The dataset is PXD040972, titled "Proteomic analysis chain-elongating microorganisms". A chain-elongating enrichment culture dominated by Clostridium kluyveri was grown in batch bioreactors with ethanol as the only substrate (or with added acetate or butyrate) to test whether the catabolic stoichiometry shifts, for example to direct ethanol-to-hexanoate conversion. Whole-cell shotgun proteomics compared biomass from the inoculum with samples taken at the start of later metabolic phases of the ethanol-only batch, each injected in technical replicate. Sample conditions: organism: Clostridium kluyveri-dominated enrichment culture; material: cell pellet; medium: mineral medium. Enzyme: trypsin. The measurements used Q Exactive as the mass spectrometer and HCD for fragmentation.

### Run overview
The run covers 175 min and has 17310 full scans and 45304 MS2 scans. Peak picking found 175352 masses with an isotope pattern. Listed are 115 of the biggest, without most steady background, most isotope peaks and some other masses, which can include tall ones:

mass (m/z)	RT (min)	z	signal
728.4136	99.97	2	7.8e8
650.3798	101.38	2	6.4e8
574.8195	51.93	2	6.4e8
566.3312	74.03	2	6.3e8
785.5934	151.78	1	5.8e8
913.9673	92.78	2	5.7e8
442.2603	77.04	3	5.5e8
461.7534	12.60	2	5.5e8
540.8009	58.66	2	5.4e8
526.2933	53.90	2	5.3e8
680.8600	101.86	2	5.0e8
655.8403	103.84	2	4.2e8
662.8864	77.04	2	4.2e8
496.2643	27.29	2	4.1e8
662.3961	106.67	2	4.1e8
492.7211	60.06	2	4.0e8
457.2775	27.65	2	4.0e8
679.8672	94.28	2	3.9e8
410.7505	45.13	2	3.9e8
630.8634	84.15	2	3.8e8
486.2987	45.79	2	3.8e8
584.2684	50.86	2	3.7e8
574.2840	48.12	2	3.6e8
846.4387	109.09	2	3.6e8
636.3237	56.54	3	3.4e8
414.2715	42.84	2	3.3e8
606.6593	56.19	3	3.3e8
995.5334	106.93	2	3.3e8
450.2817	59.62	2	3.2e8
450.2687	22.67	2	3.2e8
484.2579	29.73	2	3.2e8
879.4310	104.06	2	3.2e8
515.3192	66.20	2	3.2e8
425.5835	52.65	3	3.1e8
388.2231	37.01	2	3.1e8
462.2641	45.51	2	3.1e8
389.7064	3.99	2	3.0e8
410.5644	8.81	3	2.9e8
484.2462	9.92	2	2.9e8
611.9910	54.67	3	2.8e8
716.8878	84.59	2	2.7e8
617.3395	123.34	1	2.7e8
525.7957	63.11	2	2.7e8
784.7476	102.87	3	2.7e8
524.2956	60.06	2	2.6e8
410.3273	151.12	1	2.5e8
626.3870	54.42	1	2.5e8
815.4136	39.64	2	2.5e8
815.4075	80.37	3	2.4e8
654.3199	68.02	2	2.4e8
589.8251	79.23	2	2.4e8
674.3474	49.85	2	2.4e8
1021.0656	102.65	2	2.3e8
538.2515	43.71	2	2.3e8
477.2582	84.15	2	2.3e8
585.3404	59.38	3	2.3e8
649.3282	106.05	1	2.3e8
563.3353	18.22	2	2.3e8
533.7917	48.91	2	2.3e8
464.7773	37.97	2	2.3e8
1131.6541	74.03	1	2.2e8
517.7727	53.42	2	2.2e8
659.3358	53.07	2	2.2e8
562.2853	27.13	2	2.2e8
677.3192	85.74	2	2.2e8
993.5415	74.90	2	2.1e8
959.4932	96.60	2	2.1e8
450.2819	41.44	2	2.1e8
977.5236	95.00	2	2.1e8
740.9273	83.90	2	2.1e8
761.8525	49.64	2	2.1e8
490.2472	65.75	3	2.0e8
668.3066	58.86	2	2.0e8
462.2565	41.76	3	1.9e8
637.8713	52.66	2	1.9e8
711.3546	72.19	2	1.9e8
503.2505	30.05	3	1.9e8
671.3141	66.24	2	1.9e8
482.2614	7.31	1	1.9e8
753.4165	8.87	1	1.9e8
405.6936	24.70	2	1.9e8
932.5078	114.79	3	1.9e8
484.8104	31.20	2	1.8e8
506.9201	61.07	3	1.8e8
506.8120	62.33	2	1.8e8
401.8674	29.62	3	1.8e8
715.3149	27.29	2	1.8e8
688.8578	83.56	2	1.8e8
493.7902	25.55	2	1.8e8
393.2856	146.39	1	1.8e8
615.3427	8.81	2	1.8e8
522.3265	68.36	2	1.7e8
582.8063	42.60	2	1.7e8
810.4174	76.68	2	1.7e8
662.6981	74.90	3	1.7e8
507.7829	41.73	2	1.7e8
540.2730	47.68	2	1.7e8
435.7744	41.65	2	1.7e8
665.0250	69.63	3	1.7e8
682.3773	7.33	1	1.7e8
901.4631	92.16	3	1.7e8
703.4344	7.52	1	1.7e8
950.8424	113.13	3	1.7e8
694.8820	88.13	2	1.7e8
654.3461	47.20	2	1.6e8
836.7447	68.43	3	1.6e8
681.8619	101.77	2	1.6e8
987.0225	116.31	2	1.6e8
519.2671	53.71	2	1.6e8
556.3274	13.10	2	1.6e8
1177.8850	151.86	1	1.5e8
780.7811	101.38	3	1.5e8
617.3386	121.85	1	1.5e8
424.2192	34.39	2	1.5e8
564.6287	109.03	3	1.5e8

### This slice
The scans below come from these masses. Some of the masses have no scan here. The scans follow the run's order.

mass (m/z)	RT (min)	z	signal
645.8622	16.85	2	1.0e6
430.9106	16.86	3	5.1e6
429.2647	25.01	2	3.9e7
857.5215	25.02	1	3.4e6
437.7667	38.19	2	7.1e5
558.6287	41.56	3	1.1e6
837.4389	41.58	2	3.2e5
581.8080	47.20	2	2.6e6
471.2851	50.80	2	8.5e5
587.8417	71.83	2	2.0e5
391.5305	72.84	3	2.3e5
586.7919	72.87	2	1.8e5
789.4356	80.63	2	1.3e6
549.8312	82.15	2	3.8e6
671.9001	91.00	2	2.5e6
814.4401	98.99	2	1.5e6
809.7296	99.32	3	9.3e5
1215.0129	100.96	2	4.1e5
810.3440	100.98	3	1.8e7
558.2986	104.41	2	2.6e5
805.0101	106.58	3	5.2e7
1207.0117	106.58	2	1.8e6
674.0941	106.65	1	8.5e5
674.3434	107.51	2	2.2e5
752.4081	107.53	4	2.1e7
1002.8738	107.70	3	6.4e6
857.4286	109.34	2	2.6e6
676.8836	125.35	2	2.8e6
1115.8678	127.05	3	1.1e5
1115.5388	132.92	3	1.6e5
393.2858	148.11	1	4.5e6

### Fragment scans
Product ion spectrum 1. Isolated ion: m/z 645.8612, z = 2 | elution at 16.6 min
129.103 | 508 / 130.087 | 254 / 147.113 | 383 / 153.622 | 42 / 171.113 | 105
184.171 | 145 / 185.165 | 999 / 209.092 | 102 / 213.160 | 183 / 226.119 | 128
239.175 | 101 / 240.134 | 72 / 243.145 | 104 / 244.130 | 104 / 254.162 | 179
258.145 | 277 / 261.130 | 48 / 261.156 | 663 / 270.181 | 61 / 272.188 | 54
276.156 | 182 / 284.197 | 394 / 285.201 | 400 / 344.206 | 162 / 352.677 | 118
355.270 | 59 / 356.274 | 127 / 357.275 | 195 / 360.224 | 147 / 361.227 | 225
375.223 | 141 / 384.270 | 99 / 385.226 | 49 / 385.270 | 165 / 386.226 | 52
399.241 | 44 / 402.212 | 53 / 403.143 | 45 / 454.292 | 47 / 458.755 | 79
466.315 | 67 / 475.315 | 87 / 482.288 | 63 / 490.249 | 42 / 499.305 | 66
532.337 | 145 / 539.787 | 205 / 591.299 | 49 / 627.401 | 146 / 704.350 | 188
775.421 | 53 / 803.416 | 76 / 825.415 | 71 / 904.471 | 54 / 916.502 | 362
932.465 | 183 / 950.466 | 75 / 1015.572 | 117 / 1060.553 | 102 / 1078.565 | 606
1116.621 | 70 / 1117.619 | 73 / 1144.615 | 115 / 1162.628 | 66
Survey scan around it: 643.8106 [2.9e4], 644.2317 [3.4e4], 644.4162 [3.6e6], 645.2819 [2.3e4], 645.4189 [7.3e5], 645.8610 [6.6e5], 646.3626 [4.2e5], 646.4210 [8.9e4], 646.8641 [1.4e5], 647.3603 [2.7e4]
Annotation: y1-H2O+ (129.103), y1-NH3+ (130.087), y1+ (147.113), a2+ (185.165), b2+ (213.160), internal PR (254.162), y2-H2O+ (258.145), y2+ (276.156), y3+ (375.223), b8++ (458.755), b4+ (466.315), y4+ (490.249), y9++ (539.787), y5+ (591.299), internal PRPHTD (704.350), y7+ (825.415), b8+ (916.502), b9+ (1015.572), y9-H2O+ (1060.553), y9+ (1078.565), a10+ (1116.621), a10+ M+1 (1117.619), b10+ (1144.615)
Candidate sequences:
* VIPRPHTDVEK	very high

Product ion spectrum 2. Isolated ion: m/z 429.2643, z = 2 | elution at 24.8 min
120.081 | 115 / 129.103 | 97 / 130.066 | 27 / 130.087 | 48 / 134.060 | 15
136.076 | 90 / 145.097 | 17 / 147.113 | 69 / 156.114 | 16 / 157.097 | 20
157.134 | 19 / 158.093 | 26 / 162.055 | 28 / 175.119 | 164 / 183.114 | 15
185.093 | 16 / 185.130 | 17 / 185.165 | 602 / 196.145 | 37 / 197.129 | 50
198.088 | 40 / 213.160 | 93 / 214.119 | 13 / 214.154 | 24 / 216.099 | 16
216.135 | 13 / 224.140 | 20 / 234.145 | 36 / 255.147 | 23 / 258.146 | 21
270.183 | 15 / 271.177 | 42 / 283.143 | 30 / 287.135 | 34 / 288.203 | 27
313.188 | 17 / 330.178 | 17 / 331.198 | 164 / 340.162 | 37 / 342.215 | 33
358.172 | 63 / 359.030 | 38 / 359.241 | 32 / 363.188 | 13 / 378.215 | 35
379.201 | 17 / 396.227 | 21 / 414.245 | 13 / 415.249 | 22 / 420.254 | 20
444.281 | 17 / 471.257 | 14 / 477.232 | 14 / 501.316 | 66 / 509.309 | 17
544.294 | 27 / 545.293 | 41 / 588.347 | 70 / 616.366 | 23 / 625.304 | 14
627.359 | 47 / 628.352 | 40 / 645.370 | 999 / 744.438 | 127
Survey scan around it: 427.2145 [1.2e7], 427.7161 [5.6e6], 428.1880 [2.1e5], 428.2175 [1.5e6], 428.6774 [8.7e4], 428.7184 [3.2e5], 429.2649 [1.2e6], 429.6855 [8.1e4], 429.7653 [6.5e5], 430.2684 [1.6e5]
Annotation: internal VG-CO (129.103), internal VG (157.097), internal AI-CO (157.134), y1-NH3+ (158.093), y1+ (175.119), internal AI (185.130), a2+ (185.165), internal GSA-H2O (198.088), b2+ (213.160), internal AAA (214.119), internal GSA (216.099), b3+ (270.183), y2-NH3+ (271.177), internal GSAA (287.135), y2+ (288.203), y3-NH3+ (342.215), y3+ (359.241), y5+ (501.316), y6+ (588.347), y7-H2O+ (627.359), y7+ (645.370), y8+ (744.438)
Candidate sequences:
* LVGSAAAIR	very high

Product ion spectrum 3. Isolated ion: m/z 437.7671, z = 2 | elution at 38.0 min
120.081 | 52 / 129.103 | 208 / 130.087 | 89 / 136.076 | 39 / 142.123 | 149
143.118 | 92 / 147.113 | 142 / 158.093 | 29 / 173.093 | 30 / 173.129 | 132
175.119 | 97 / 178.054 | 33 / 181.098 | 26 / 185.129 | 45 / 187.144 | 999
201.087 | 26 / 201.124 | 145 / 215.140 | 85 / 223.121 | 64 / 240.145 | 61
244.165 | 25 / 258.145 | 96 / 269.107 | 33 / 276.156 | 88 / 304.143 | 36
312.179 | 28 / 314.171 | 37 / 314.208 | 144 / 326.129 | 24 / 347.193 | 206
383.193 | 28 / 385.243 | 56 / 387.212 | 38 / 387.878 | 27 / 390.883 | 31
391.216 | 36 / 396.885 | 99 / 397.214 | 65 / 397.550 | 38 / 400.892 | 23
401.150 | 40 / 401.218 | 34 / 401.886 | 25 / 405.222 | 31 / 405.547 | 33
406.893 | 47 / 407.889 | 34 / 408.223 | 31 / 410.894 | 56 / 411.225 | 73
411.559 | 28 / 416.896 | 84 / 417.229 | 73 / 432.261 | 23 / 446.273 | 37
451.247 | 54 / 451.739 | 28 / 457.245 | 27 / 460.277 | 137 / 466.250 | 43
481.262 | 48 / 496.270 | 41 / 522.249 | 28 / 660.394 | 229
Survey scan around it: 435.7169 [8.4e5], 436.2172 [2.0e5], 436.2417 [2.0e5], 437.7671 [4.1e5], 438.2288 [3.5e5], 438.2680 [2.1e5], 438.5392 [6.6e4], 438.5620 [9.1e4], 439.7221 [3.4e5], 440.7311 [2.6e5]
Annotation: y1-H2O+ (129.103), y1-NH3+ (130.087), y1+ (147.113), internal AE-CO (173.093), internal IS-CO (173.129), internal IA (185.129), a2+ (187.144), internal AE (201.087), internal IS (201.124), b2+ (215.140), y2-H2O+ (258.145), y2+ (276.156), internal IAE (314.171), internal ISI (314.208), y3+ (347.193), internal SIIA (385.243), y4+ (460.277), y6+ (660.394)
Candidate sequences:
* TISIIAEK	very high

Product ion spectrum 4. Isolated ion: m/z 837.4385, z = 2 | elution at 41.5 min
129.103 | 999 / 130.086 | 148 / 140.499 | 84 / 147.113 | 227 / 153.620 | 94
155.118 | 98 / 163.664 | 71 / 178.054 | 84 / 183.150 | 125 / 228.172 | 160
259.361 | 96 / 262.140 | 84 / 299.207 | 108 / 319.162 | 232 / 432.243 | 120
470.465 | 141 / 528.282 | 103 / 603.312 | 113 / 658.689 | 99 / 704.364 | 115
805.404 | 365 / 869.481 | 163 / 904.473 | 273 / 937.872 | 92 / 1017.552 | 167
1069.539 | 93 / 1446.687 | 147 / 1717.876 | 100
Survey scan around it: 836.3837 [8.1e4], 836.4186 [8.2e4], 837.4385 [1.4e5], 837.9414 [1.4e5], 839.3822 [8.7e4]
Annotation: y1-H2O+ (129.103), y1-NH3+ (130.086), y1+ (147.113), b2+ (228.172), y2+ (262.140), b3+ (299.207), y3+ (319.162), y4+ (432.243), b5+ (528.282), y6+ (603.312), y7+ (704.364), y8+ (805.404), b8+ (869.481), y9+ (904.473), y10+ (1017.552), y14+ (1446.687)
Candidate sequences:
* KVANDELVTTGNLGDK	very high

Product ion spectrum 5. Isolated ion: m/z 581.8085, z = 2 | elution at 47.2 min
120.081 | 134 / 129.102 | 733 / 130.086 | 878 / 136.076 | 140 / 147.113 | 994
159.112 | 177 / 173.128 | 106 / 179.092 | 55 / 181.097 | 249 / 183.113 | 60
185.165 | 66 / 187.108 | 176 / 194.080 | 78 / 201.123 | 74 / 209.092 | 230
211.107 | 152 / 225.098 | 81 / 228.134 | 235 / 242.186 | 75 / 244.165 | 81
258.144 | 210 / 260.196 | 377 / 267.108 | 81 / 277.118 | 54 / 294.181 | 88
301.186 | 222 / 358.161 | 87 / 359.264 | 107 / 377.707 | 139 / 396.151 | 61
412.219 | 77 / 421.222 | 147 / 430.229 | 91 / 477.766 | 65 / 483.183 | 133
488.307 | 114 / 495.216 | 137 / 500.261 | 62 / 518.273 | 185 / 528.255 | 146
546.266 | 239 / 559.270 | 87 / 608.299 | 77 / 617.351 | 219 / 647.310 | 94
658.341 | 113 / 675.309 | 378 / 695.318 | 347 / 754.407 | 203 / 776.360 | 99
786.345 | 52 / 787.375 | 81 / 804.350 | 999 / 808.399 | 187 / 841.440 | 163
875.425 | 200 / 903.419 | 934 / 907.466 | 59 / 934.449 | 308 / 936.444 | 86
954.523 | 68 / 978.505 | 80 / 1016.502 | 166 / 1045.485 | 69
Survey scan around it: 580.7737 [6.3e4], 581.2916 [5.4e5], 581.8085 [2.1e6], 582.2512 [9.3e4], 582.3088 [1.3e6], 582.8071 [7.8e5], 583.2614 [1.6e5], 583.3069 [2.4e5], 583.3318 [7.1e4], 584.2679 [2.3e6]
Annotation: y1-H2O+ (129.102), y1-NH3+ (130.086), y1+ (147.113), internal LS-CO (173.128), a2+ (181.097), internal LS-H2O (183.113), internal LS (201.123), b2+ (209.092), internal SH (225.098), y2-H2O+ (242.186), y2+ (260.196), internal HE (267.108), a3+ (294.181), internal EEV (358.161), y3+ (359.264), y6++ (377.707), internal HEE (396.151), y7-H2O++ (412.219), y7++ (421.222), y8++ (477.766), internal SHEE (483.183), y4+ (488.307), internal HEEV (495.216), a5+ (518.273), b5-H2O+ (528.255), b5+ (546.266), y5+ (617.351), a6+ (647.310), b6+ (675.309), y6+ (754.407), a7+ (776.360), b7-H2O+ (786.345), b7+ (804.350), y7+ (841.440), a8+ (875.425), b8+ (903.419), y8+ (954.523), b9+ (1016.502)
Candidate sequences:
* [-17.0265]-QPLSHEEVIK	very high

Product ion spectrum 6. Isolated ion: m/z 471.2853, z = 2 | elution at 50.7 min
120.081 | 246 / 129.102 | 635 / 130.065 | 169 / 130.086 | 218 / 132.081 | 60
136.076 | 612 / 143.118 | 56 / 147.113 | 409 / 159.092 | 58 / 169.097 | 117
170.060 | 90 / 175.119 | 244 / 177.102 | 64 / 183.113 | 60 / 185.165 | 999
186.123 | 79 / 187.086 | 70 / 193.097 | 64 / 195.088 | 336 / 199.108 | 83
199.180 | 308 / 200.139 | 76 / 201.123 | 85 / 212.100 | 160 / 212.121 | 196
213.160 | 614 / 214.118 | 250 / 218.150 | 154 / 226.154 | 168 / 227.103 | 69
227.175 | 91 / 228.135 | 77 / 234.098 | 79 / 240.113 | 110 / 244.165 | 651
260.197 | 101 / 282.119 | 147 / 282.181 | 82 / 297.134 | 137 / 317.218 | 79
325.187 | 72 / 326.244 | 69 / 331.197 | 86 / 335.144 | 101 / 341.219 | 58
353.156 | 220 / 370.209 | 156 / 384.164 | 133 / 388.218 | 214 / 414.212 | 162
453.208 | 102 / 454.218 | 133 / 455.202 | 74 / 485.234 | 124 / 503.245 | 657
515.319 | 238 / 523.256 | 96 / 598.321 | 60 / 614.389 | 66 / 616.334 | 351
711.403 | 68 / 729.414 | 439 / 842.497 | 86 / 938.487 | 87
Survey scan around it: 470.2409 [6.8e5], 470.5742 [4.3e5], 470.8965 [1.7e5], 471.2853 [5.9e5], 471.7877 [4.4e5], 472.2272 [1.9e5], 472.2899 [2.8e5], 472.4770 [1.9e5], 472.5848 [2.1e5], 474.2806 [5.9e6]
Annotation: y1-H2O+ (129.102), y1-NH3+ (130.086), y1+ (147.113), a2+ (185.165), internal LL-CO (199.180), b2+ (213.160), y2-H2O+ (226.154), internal LL (227.175), y2+ (244.165), b3+ (326.244), y3+ (331.197), y4-H2O+ (370.209), y4+ (388.218), y5-H2O+ (485.234), y5+ (503.245), y6-H2O+ (598.321), y6+ (616.334), y7-H2O+ (711.403), y7+ (729.414), y8+ (842.497)
Candidate sequences:
* VLLIN[+0.9840]GSPK	very high

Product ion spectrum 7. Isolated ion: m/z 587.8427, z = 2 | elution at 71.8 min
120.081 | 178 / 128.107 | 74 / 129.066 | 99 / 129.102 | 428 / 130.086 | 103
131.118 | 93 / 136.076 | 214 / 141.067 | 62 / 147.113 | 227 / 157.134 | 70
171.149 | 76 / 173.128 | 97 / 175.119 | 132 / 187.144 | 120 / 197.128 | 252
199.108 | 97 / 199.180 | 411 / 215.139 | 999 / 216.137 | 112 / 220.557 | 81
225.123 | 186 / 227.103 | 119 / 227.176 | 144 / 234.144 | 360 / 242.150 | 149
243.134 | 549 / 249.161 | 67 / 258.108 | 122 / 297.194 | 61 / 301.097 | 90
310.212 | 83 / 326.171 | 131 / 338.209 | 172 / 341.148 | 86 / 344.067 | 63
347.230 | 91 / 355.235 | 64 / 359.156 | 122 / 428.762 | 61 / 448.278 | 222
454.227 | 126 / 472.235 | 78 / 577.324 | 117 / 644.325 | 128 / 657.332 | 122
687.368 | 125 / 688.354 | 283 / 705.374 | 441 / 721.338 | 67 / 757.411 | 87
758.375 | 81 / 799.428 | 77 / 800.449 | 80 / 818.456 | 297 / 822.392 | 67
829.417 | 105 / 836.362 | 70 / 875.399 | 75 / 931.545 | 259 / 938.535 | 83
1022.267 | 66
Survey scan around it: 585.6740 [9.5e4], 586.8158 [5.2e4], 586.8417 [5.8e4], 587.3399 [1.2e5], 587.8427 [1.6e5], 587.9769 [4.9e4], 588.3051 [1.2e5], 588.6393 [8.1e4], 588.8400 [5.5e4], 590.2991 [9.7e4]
Annotation: y1-H2O+ (129.102), y1-NH3+ (130.086), y1+ (147.113), internal LL-CO (199.180), a2+ (215.139), y2-H2O+ (216.137), b2-H2O+ (225.123), internal LL (227.176), y2+ (234.144), internal IQ (242.150), b2+ (243.134), internal QE (258.108), b3-H2O+ (338.209), internal QET-H2O (341.148), y3+ (347.230), internal LIQ (355.235), internal QET (359.156), y4+ (448.278), y5+ (577.324), y6-H2O+ (687.368), y6-NH3+ (688.354), y6+ (705.374), y7-H2O+ (800.449), y7+ (818.456), y8+ (931.545)
Candidate sequences:
* ELLIQETISK with an M+1 precursor	very high

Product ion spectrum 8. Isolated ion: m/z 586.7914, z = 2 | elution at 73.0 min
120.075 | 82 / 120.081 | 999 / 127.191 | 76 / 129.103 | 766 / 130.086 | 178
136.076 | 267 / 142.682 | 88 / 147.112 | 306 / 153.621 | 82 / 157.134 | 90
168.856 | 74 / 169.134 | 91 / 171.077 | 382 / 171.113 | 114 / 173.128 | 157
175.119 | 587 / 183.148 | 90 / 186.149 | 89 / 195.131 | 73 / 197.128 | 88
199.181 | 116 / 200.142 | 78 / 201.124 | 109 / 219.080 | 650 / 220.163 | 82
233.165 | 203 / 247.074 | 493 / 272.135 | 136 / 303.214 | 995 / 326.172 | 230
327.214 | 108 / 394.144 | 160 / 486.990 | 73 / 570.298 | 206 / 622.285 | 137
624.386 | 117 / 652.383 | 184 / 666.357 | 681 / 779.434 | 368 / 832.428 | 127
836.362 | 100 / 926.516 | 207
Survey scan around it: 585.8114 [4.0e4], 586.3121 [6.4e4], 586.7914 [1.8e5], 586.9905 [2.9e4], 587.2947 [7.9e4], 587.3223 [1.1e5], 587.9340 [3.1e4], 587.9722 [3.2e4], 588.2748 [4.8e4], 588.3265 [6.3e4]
Annotation: imm F (120.081), y1+ (175.119), a2+ (219.080), b2+ (247.074), y2+ (303.214), b3+ (394.144), y5+ (666.357), y6+ (779.434), y7+ (926.516)
Candidate sequences:
* DMFIFTDKR	very high

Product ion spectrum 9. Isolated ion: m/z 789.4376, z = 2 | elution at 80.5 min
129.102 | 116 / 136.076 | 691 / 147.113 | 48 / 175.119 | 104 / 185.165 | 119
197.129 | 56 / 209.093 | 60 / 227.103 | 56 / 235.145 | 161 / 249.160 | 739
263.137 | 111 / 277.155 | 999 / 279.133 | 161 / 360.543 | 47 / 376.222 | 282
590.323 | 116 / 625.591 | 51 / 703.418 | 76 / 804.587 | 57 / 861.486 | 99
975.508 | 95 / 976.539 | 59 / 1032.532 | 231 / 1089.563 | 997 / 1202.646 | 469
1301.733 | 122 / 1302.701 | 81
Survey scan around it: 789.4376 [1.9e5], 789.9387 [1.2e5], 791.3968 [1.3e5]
Annotation: imm Y (136.076), y1+ (175.119), internal YV-CO (235.145), a2+ (249.160), internal YV (263.137), b2+ (277.155), b3+ (376.222), y5+ (590.323), y6+ (703.418), y8+ (861.486), y9+ (975.508), y10+ (1032.532), y11+ (1089.563), y12+ (1202.646), y13+ (1301.733)
Candidate sequences:
* IYVIGGNASISQSIR	very high

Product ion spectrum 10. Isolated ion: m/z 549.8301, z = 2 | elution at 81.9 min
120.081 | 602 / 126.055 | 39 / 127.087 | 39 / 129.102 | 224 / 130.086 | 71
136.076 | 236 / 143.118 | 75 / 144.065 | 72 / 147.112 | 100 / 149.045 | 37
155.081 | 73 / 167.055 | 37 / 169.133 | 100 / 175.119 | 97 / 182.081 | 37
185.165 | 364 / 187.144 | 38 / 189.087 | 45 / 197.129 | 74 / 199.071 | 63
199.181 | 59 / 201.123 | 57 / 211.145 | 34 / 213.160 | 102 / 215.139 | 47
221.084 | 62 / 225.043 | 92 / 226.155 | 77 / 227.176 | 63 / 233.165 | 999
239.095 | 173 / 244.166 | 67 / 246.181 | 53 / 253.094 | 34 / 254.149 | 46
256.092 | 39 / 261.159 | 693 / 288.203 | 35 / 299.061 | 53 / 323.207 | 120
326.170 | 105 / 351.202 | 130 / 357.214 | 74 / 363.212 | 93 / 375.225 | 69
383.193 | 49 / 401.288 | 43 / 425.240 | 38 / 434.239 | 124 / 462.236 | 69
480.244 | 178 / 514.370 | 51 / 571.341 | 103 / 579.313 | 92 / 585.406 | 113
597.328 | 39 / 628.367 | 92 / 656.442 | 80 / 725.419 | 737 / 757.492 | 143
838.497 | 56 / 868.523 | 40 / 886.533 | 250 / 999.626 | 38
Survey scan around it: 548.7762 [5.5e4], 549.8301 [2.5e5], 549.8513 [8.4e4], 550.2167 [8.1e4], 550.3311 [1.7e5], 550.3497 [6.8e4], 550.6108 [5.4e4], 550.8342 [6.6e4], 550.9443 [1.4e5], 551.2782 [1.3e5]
Annotation: imm F (120.081), internal PG-CO (127.087), y1-H2O+ (129.102), y1-NH3+ (130.086), y1+ (147.112), internal PG (155.081), internal PV-CO (169.133), internal PV (197.129), internal IP (211.145), a2+ (233.165), y2+ (246.181), internal GPV (254.149), b2+ (261.159), internal PVE (326.170), internal PGPV (351.202), y3-H2O+ (357.214), y7++ (363.212), y3+ (375.225), internal GPVE (383.193), internal PVEV (425.240), internal PGPVE (480.244), y5+ (571.341), internal PGPVEV (579.313), y6+ (628.367), y7+ (725.419), y8+ (838.497)
Candidate sequences:
* LFIPGPVEVK	very high

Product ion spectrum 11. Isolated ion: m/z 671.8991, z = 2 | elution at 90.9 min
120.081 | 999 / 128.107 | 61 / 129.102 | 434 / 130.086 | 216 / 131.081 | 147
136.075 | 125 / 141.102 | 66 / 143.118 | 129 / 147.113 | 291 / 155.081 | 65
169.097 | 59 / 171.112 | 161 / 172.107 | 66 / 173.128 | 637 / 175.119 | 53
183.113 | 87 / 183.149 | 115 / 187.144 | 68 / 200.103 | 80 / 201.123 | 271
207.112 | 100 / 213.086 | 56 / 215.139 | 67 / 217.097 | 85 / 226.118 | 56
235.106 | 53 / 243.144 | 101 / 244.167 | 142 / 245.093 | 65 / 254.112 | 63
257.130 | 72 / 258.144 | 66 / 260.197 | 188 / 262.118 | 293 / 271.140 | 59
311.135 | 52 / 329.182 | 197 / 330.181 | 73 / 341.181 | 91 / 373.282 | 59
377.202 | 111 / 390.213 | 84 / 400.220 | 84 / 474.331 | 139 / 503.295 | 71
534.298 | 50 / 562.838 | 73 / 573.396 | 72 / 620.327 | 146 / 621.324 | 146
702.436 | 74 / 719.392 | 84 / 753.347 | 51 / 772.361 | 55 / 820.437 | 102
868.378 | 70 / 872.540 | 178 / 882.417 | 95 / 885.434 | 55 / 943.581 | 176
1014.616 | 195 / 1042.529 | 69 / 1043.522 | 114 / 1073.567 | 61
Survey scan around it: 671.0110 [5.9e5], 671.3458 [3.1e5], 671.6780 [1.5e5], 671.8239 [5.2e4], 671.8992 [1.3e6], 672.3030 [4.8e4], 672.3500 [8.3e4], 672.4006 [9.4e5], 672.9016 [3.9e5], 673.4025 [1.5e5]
Annotation: y1-H2O+ (129.102), y1-NH3+ (130.086), y1+ (147.113), a2+ (173.128), b2-H2O+ (183.113), internal AAG (200.103), b2+ (201.123), y2+ (260.197), internal QAA (271.140), b3+ (329.182), y3+ (373.282), b4+ (400.220), y4+ (474.331), y11-H2O++ (562.838), y5+ (573.396), y6+ (702.436), y8+ (872.540), y9+ (943.581), y10+ (1014.616)
Candidate sequences:
* SLQAAGLEVTLIK	very high

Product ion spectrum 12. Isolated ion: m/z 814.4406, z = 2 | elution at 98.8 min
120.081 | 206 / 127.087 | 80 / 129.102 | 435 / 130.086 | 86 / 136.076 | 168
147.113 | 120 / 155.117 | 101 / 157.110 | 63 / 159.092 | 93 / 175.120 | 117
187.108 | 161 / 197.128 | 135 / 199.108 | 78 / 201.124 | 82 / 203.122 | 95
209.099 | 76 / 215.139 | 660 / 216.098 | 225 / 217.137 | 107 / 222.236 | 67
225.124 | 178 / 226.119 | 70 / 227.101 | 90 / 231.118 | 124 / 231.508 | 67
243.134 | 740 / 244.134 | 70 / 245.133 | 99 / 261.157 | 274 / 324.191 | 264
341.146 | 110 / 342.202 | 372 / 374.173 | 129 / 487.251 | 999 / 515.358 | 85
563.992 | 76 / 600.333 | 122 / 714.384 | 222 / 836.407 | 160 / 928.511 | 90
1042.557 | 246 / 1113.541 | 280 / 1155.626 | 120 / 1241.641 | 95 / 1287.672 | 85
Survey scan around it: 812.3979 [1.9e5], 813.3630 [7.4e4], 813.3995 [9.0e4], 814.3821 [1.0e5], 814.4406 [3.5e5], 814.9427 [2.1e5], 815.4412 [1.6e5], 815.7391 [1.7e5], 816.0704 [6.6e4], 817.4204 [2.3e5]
Annotation: y1-H2O+ (129.102), y1-NH3+ (130.086), y1+ (147.113), internal PE-CO (199.108), internal VM-CO (203.122), a2+ (215.139), internal NT (216.098), internal ML-CO (217.137), b2-H2O+ (225.124), internal PE (227.101), internal VM (231.118), b2+ (243.134), y2-NH3+ (244.134), internal ML (245.133), y2+ (261.157), b3-H2O+ (324.191), internal PEN (341.146), b3+ (342.202), y4+ (487.251), y5+ (600.333), y6+ (714.384), y8+ (928.511), y9+ (1042.557), y10+ (1155.626)
Candidate sequences:
* ELVMLNTINLPENK	very high

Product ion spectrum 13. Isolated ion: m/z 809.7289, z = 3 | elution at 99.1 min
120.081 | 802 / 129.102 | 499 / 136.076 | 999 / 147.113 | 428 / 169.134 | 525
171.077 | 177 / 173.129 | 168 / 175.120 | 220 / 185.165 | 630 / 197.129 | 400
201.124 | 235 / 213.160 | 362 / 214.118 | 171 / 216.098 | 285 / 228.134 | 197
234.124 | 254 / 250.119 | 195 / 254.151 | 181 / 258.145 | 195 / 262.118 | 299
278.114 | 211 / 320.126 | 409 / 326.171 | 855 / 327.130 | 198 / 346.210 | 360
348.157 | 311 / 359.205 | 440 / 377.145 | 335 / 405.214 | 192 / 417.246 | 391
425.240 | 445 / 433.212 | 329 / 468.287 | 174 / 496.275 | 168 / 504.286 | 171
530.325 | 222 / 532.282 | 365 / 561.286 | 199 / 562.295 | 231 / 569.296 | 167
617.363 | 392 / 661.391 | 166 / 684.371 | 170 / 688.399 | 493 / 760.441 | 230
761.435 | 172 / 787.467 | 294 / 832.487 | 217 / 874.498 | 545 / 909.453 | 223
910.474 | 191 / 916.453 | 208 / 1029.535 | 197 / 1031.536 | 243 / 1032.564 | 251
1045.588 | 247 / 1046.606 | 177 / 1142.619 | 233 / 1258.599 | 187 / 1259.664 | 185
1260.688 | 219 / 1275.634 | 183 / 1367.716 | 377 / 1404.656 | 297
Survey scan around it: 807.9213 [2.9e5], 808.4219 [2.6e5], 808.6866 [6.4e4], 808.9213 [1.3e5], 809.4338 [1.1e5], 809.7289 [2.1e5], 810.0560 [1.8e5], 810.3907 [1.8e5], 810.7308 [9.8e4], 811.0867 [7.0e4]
Annotation: y1-H2O+ (129.102), imm Y (136.076), y1+ (147.113), y2-NH3+ (258.145), b3+ (320.126), y3+ (346.210), a4+ (405.214), y4+ (417.246), b4+ (433.212), a5+ (504.286), y5+ (530.325), b5+ (532.282), y6+ (617.363), y7+ (688.399), y8+ (787.467), y9+ (874.498), y13+ (1260.688)
Candidate sequences:
* TAM[+15.9949]LVN[+0.9840]GQDGYADSLSVASIAAQK	moderate
* TAM[+15.9949]LVNGQ[+0.9840]DGYADSLSVASIAAQK	very low
* TAM[+15.9949]LVNGQDGYADSLSVASIAAQK with an M+1 precursor	very low
The 1 Da shift has two readings: isotope or deamidation.

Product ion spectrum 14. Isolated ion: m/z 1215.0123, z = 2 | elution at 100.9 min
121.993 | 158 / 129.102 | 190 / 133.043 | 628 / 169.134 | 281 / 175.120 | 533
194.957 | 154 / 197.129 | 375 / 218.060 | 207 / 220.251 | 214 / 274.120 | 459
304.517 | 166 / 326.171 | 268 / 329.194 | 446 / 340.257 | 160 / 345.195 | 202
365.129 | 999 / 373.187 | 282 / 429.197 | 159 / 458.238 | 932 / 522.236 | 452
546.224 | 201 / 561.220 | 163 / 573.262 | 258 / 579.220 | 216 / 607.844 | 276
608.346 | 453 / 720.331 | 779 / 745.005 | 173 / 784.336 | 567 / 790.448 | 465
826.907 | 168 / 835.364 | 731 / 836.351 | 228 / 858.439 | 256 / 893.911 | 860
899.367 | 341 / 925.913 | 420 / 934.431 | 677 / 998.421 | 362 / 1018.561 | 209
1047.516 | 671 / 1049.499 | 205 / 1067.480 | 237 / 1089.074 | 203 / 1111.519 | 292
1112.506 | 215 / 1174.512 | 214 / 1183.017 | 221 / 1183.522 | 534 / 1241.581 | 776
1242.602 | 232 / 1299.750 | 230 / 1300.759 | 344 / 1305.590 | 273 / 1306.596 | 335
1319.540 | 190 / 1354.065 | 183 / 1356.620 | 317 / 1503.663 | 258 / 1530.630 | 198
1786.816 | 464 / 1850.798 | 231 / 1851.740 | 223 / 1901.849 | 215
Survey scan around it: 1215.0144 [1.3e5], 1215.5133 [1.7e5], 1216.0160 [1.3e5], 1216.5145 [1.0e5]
Annotation: imm C(cam) (133.043), y1+ (175.120), y3-CH4SO+ (329.194), b3+ (365.129), y4-CH4SO+ (458.238), y4+ (522.236), internal PEFDG (546.224), b5-H2O+ (561.220), y5-CH4SO+ (573.262), b5+ (579.220), y6-CH4SO+ (720.331), y6+ (784.336), y7-CH4SO+ (835.364), y16-CH4SO++ (893.911), y7+ (899.367), y16++ (925.913), y8-CH4SO+ (934.431), y8+ (998.421), y9-CH4SO+ (1047.516), y9+ (1111.519), precursor-CH4SO++ (1183.017), precursor-CH4SO++ M+1 (1183.522), y11+ (1305.590), y11+ M+1 (1306.596), y12-CH4SO+ (1356.620), y16-CH4SO+ (1786.816), y16+ (1850.798)
Candidate sequences:
* FGC[+57.0215]VDGPEFDGHLVDFDEAM[+15.9949]R	high

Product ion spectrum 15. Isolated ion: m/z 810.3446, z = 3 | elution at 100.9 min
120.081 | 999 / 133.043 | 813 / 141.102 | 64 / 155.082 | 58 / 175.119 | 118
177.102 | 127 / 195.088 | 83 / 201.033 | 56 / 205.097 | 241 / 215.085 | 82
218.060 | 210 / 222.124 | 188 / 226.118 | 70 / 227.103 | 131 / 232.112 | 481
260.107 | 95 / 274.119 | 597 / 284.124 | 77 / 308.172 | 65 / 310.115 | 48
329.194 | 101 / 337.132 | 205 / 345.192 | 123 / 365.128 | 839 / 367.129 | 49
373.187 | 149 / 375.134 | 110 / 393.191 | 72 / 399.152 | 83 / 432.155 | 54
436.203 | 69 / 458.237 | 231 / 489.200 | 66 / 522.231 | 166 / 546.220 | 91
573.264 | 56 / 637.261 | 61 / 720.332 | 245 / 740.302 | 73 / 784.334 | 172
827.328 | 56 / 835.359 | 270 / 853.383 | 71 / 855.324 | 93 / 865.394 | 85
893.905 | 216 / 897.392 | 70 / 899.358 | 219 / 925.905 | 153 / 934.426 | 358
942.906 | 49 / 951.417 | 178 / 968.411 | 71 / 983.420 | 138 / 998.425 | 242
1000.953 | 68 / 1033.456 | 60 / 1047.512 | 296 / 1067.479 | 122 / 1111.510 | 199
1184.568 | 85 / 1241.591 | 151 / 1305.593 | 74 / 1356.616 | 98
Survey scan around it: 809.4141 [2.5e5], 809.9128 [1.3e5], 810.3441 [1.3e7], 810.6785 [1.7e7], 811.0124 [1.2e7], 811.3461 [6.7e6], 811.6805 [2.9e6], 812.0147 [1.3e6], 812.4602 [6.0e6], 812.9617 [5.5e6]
The same neutral mass as scan 14, at another charge and at about the same time. Shared peaks include that scan's y1+, y4+, y6+, y7+, y8+, y9+, y11+ and y16++.
Annotation: imm F (120.081), imm C(cam) (133.043), y1+ (175.119), a2+ (177.102), b2+ (205.097), internal GPE (284.124), internal GHL (308.172), internal DGH (310.115), y3-CH4SO+ (329.194), a3+ (337.132), b3+ (365.128), internal C[+57.0215]VD (375.134), y3+ (393.191), internal DGPE (399.152), internal GC[+57.0215]VD (432.155), y4-CH4SO+ (458.237), internal PEFD (489.200), y4+ (522.231), internal PEFDG (546.220), y5-CH4SO+ (573.264), y5+ (637.261), y6-CH4SO+ (720.332), y6+ (784.334), y7-CH4SO+ (835.359), y15-CH4SO++ (865.394), y16-CH4SO++ (893.905), y15++ (897.392), y7+ (899.358), y16++ (925.905), y8-CH4SO+ (934.426), y17-CH4SO++ (951.417), y17++ (983.420), y8+ (998.425), y9-CH4SO+ (1047.512), y9+ (1111.510), y10-CH4SO+ (1184.568), y11-CH4SO+ (1241.591), y11+ (1305.593), y12-CH4SO+ (1356.616)
Candidate sequences:
* FGC[+57.0215]VDGPEFDGHLVDFDEAM[+15.9949]R	very high

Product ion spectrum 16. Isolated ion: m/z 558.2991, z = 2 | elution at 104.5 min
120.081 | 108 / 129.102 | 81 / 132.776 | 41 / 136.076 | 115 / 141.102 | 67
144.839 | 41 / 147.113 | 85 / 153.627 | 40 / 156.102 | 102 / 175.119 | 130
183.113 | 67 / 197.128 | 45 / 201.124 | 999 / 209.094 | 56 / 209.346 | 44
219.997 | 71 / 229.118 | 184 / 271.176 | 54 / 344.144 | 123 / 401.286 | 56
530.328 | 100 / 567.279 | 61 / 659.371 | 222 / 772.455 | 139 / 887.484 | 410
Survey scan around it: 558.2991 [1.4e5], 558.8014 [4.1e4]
Annotation: y1+ (175.119), a2+ (201.124), b2+ (229.118), y2-NH3+ (271.176), b3+ (344.144), y3+ (401.286), y4+ (530.328), y5+ (659.371), y6+ (772.455), y7+ (887.484)
Candidate sequences:
* DIDIEELIR	very high

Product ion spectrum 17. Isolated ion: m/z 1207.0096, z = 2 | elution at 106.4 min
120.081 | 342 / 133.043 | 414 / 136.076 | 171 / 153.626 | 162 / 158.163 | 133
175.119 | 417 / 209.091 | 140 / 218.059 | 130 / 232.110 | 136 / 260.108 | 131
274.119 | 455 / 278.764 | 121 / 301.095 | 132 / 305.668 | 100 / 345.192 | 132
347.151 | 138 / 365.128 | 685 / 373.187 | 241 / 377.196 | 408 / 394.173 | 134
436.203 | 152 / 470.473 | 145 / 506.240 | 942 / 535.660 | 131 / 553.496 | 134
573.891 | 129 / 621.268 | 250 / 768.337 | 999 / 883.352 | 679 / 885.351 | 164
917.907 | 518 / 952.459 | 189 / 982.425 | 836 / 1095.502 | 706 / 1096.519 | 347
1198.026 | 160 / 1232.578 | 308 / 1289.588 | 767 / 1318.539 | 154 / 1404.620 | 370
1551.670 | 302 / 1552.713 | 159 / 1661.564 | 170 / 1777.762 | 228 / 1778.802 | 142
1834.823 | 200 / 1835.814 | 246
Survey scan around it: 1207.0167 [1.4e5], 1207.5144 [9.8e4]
Compared with scan 14, the neutral mass is about 16.01 Da lighter. The peaks in common include scan 14's b3+ and y1+. Moved by the same mass: that scan's y4+ to 506.240, y6+ to 768.337, y7+ to 883.352, y8+ to 982.425, y9+ to 1095.502.
Annotation: imm F (120.081), imm C(cam) (133.043), y1+ (175.119), internal GC[+57.0215] (218.059), internal C[+57.0215]V-CO (232.110), internal C[+57.0215]V (260.108), b3+ (365.128), y3+ (377.196), y4+ (506.240), y5+ (621.268), y6+ (768.337), y7+ (883.352), y16++ (917.907), y8+ (982.425), y9+ (1095.502), precursor-H2O++ (1198.026), y10+ (1232.578), y11+ (1289.588), b12+ (1318.539), y12+ (1404.620), y13+ (1551.670), y15+ (1777.762), y16+ (1834.823), y16+ M+1 (1835.814)
Candidate sequences:
* FGC[+57.0215]VDGPEFDGHLVDFDEAMR	very high

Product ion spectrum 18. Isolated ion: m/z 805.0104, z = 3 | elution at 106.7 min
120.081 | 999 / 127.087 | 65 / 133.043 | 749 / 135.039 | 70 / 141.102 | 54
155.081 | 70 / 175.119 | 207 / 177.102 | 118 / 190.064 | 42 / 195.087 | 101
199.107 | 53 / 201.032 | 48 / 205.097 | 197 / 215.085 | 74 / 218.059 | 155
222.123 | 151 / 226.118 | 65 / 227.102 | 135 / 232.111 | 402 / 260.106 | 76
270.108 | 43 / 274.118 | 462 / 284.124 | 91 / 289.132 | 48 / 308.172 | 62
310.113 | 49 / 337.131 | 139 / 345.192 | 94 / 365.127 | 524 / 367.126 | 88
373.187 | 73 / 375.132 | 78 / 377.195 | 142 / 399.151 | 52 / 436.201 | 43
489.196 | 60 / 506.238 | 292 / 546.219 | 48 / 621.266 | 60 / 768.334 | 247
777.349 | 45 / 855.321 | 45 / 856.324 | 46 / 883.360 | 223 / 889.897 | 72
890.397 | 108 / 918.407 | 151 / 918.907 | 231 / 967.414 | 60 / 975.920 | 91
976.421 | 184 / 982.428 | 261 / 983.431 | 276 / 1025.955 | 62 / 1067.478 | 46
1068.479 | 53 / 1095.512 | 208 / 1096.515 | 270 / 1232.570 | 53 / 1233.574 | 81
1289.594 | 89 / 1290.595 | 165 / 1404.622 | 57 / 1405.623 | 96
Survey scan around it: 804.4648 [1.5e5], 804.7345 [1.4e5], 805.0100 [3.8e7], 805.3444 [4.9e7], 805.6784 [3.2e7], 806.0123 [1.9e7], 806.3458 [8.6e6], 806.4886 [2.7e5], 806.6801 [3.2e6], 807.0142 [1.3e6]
The same neutral mass as scan 17, at another charge and at about the same time. The peaks in common include that scan's y5+, y6+, y7+, y8+, y9+, y10+, y11+ and y12+.
Annotation: imm F (120.081), internal GP-CO (127.087), imm C(cam) (133.043), internal GP (155.081), y1+ (175.119), a2+ (177.102), internal GC[+57.0215]-CO (190.064), internal GH (195.087), internal PE-CO (199.107), b2+ (205.097), internal GC[+57.0215] (218.059), internal PE (227.102), internal C[+57.0215]V-CO (232.111), internal C[+57.0215]V (260.106), internal DGP (270.108), internal GPE (284.124), y2-NH3+ (289.132), internal GHL (308.172), internal DGH (310.113), a3+ (337.131), b3+ (365.127), internal C[+57.0215]VD (375.132), y3+ (377.195), internal DGPE (399.151), internal PEFD (489.196), y4+ (506.238), internal PEFDG (546.219), y5+ (621.266), y6+ (768.334), y7+ (883.360), y8+ (982.428), y8+ M+1 (983.431), y9+ (1095.512), y9+ M+1 (1096.515), y10+ (1232.570), y10+ M+1 (1233.574), y11+ (1289.594), y12+ (1404.622), y12+ M+1 (1405.623)
Candidate sequences:
* FGC[+57.0215]VDGPEFDGHLVDFDEAMR	very high

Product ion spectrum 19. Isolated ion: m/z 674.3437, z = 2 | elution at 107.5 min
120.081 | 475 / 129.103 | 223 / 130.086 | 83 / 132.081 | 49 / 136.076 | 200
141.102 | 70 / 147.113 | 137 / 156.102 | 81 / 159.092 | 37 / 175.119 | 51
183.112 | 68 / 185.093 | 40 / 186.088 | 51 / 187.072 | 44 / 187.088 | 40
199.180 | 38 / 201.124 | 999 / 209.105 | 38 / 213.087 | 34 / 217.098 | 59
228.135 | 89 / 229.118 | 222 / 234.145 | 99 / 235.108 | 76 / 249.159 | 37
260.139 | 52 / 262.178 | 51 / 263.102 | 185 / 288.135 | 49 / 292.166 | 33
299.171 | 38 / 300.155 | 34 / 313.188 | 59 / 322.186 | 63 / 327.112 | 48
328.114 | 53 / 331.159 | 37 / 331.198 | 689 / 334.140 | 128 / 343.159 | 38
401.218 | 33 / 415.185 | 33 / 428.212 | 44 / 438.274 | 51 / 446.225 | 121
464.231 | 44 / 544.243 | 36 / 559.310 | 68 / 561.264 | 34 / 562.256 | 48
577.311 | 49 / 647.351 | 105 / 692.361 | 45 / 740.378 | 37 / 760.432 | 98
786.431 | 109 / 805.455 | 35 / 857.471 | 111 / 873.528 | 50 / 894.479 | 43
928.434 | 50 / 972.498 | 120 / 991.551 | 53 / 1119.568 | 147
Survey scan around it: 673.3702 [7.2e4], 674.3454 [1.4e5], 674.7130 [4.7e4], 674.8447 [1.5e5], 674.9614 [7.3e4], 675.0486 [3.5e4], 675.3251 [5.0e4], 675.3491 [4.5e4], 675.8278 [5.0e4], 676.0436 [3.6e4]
Annotation: imm F (120.081), y1-H2O+ (129.103), y1-NH3+ (130.086), y1+ (147.113), internal PS (185.093), internal DA (187.072), a2+ (201.124), internal DP (213.087), internal LN (228.135), b2+ (229.118), y2+ (234.145), internal FD-CO (235.108), internal FD (263.102), internal ALN (299.171), internal DAL (300.155), y3-H2O+ (313.188), y3+ (331.198), internal FDA (334.140), internal NID (343.159), y4-H2O+ (428.212), y4+ (446.225), b5-H2O+ (544.243), y5+ (559.310), b5+ (562.256), y7+ (786.431), y8+ (857.471), y9+ (972.498), y10+ (1119.568)
Candidate sequences:
* DIFDALNIDPSK	very high

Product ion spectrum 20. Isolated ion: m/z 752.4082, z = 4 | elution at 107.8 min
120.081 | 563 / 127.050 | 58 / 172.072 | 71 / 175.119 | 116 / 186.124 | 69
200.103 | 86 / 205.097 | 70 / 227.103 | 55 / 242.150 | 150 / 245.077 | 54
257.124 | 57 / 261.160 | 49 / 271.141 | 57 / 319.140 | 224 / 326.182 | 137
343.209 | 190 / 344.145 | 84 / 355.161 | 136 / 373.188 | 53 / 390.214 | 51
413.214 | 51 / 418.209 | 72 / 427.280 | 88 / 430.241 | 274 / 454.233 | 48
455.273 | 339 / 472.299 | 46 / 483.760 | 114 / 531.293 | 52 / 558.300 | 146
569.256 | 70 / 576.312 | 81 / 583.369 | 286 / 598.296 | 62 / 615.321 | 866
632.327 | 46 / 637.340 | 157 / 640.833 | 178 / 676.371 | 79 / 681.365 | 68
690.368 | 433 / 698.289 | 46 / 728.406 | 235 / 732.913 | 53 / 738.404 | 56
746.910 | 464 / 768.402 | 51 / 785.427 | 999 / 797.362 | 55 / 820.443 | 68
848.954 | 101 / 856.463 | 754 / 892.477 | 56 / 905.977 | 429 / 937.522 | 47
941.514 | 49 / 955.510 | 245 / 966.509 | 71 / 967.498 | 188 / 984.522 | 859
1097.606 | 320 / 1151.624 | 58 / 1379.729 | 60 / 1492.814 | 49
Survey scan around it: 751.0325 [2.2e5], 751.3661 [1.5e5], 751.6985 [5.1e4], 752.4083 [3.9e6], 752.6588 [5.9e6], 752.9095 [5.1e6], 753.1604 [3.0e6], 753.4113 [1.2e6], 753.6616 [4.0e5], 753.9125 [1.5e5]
Annotation: imm F (120.081), internal GN (172.072), y1+ (175.119), internal QA (200.103), internal FG (205.097), internal PE (227.103), internal QI (242.150), internal DE (245.077), internal QAG (257.124), internal IF (261.160), y5-NH3++ (271.141), internal FGN (319.140), y3-NH3+ (326.182), y3+ (343.209), internal DEV (344.145), internal PEQ (355.161), y4-NH3+ (413.214), internal FGNV (418.209), y4+ (430.241), y10-H2O++ (483.760), y5+ (558.300), b10++ (576.312), y6-NH3+ (598.296), y6+ (615.321), b17+++ (637.340), b11++ (640.833), b12-H2O++ (681.365), b12++ (690.368), y7+ (728.406), b13++ (746.910), y8-NH3+ (768.402), y8+ (785.427), b14++ (820.443), b15++ (848.954), y9+ (856.463), b16++ (905.977), b17++ (955.510), y10-H2O+ (966.509), y10-NH3+ (967.498), y10+ (984.522), y11+ (1097.606), b10+ (1151.624), b12+ (1379.729), b13+ (1492.814)
Candidate sequences:
* RANVKPEQIDEVIFGNVIQAGLGQSPAR	very high

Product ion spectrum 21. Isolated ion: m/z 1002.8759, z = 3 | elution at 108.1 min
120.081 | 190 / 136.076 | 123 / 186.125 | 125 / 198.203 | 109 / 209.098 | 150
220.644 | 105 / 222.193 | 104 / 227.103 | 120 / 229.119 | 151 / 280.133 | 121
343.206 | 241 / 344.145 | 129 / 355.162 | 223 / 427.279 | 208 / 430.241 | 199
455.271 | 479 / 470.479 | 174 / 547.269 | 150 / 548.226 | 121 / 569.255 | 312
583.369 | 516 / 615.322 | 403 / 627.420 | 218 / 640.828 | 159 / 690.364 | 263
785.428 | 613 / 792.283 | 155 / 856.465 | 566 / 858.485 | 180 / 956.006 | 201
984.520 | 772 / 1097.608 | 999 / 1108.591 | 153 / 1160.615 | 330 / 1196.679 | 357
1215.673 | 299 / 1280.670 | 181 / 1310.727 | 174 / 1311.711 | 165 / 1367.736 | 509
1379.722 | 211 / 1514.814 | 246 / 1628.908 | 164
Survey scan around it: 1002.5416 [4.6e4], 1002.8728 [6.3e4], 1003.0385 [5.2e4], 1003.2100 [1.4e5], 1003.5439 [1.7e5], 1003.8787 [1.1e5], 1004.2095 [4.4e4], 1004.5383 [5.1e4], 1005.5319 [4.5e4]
Same neutral mass as scan 20, at another charge and at about the same time. Recurring here: that scan's b12++, y3+, y4+, y6+, y8+, y9+, y10+ and y11+.
Annotation: imm F (120.081), internal PE (227.103), internal ID (229.119), y3+ (343.206), internal DEV (344.145), internal PEQ (355.162), y4+ (430.241), y6+ (615.322), b11++ (640.828), b12++ (690.364), y8+ (785.428), y9+ (856.465), y10+ (984.520), y11+ (1097.608), y12+ (1196.679), b11+ (1280.670), y13+ (1310.727), y14+ (1367.736), b12+ (1379.722), y15+ (1514.814)
Candidate sequences:
* RANVKPEQIDEVIFGNVIQAGLGQSPAR	high

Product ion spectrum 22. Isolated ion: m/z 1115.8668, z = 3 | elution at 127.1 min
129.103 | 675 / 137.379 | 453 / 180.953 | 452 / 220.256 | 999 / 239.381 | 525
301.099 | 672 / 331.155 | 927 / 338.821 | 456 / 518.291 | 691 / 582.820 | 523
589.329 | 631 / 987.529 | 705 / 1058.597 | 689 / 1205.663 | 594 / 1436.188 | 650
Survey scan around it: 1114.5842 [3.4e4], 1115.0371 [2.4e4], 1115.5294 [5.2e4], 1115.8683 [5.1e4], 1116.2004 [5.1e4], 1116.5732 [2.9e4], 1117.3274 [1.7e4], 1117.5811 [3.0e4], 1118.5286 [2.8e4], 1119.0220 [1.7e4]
Annotation: y1-H2O+ (129.103), y6+ (518.291), y7+ (589.329), y11+ (987.529), y12+ (1058.597), y13+ (1205.663)
Candidate sequences:
* EN[+0.9840]GGLDFTNIYVAAGGSTQDQFADALVASAAAAK with an M+1 precursor	low
* ENGGLDFTN[+0.9840]IYVAAGGSTQDQFADALVASAAAAK with an M+1 precursor	very low

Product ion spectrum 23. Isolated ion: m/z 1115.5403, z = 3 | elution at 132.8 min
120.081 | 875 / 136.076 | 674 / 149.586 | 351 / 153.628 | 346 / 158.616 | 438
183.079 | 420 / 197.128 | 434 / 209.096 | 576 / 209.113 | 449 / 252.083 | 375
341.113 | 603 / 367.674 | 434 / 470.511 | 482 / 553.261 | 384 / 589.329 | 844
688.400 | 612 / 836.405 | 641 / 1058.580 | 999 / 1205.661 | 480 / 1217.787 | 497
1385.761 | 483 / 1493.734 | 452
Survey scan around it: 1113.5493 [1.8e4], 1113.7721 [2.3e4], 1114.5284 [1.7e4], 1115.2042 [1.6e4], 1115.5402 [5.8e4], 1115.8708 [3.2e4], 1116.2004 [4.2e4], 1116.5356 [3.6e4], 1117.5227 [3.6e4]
Annotation: imm F (120.081), imm Y (136.076), b4-NH3+ (341.113), y7+ (589.329), y8+ (688.400), y12+ (1058.580), y13+ (1205.661), y30++ (1493.734)
Candidate sequences:
* ENGGLDFTNIYVAAGGSTQDQFADALVASAAAAK with an M+1 precursor	very low
* EN[+0.9840]GGLDFTNIYVAAGGSTQDQFADALVASAAAAK	very low
The 1 Da shift has two readings: isotope or deamidation.

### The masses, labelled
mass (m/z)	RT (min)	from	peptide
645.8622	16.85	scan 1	VIPRPHTDVEK
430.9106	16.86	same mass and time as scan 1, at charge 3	VIPRPHTDVEK
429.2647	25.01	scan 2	LVGSAAAIR
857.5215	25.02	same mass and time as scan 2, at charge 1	LVGSAAAIR
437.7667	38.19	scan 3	TISIIAEK
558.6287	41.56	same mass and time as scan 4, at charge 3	KVANDELVTTGNLGDK
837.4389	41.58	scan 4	KVANDELVTTGNLGDK
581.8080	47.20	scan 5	[-17.0265]-QPLSHEEVIK
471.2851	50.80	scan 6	VLLIN[+0.9840]GSPK
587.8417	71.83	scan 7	ELLIQETISK with an M+1 precursor
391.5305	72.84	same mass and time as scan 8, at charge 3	DMFIFTDKR
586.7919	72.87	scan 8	DMFIFTDKR
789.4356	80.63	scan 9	IYVIGGNASISQSIR
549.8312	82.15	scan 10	LFIPGPVEVK
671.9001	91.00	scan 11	SLQAAGLEVTLIK
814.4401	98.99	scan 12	ELVMLNTINLPENK
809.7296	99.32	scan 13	TAM[+15.9949]LVN[+0.9840]GQDGYADSLSVASIAAQK (uncertain)
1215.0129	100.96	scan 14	FGC[+57.0215]VDGPEFDGHLVDFDEAM[+15.9949]R
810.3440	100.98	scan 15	FGC[+57.0215]VDGPEFDGHLVDFDEAM[+15.9949]R
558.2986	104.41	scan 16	DIDIEELIR
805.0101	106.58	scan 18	FGC[+57.0215]VDGPEFDGHLVDFDEAMR
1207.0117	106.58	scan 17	FGC[+57.0215]VDGPEFDGHLVDFDEAMR
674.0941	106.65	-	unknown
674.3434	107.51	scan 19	DIFDALNIDPSK
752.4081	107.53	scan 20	RANVKPEQIDEVIFGNVIQAGLGQSPAR
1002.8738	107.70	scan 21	RANVKPEQIDEVIFGNVIQAGLGQSPAR
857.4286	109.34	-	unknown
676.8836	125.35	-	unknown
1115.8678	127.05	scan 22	EN[+0.9840]GGLDFTNIYVAAGGSTQDQFADALVASAAAAK with an M+1 precursor (only a guess)
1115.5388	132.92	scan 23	ENGGLDFTNIYVAAGGSTQDQFADALVASAAAAK with an M+1 precursor (only a guess)
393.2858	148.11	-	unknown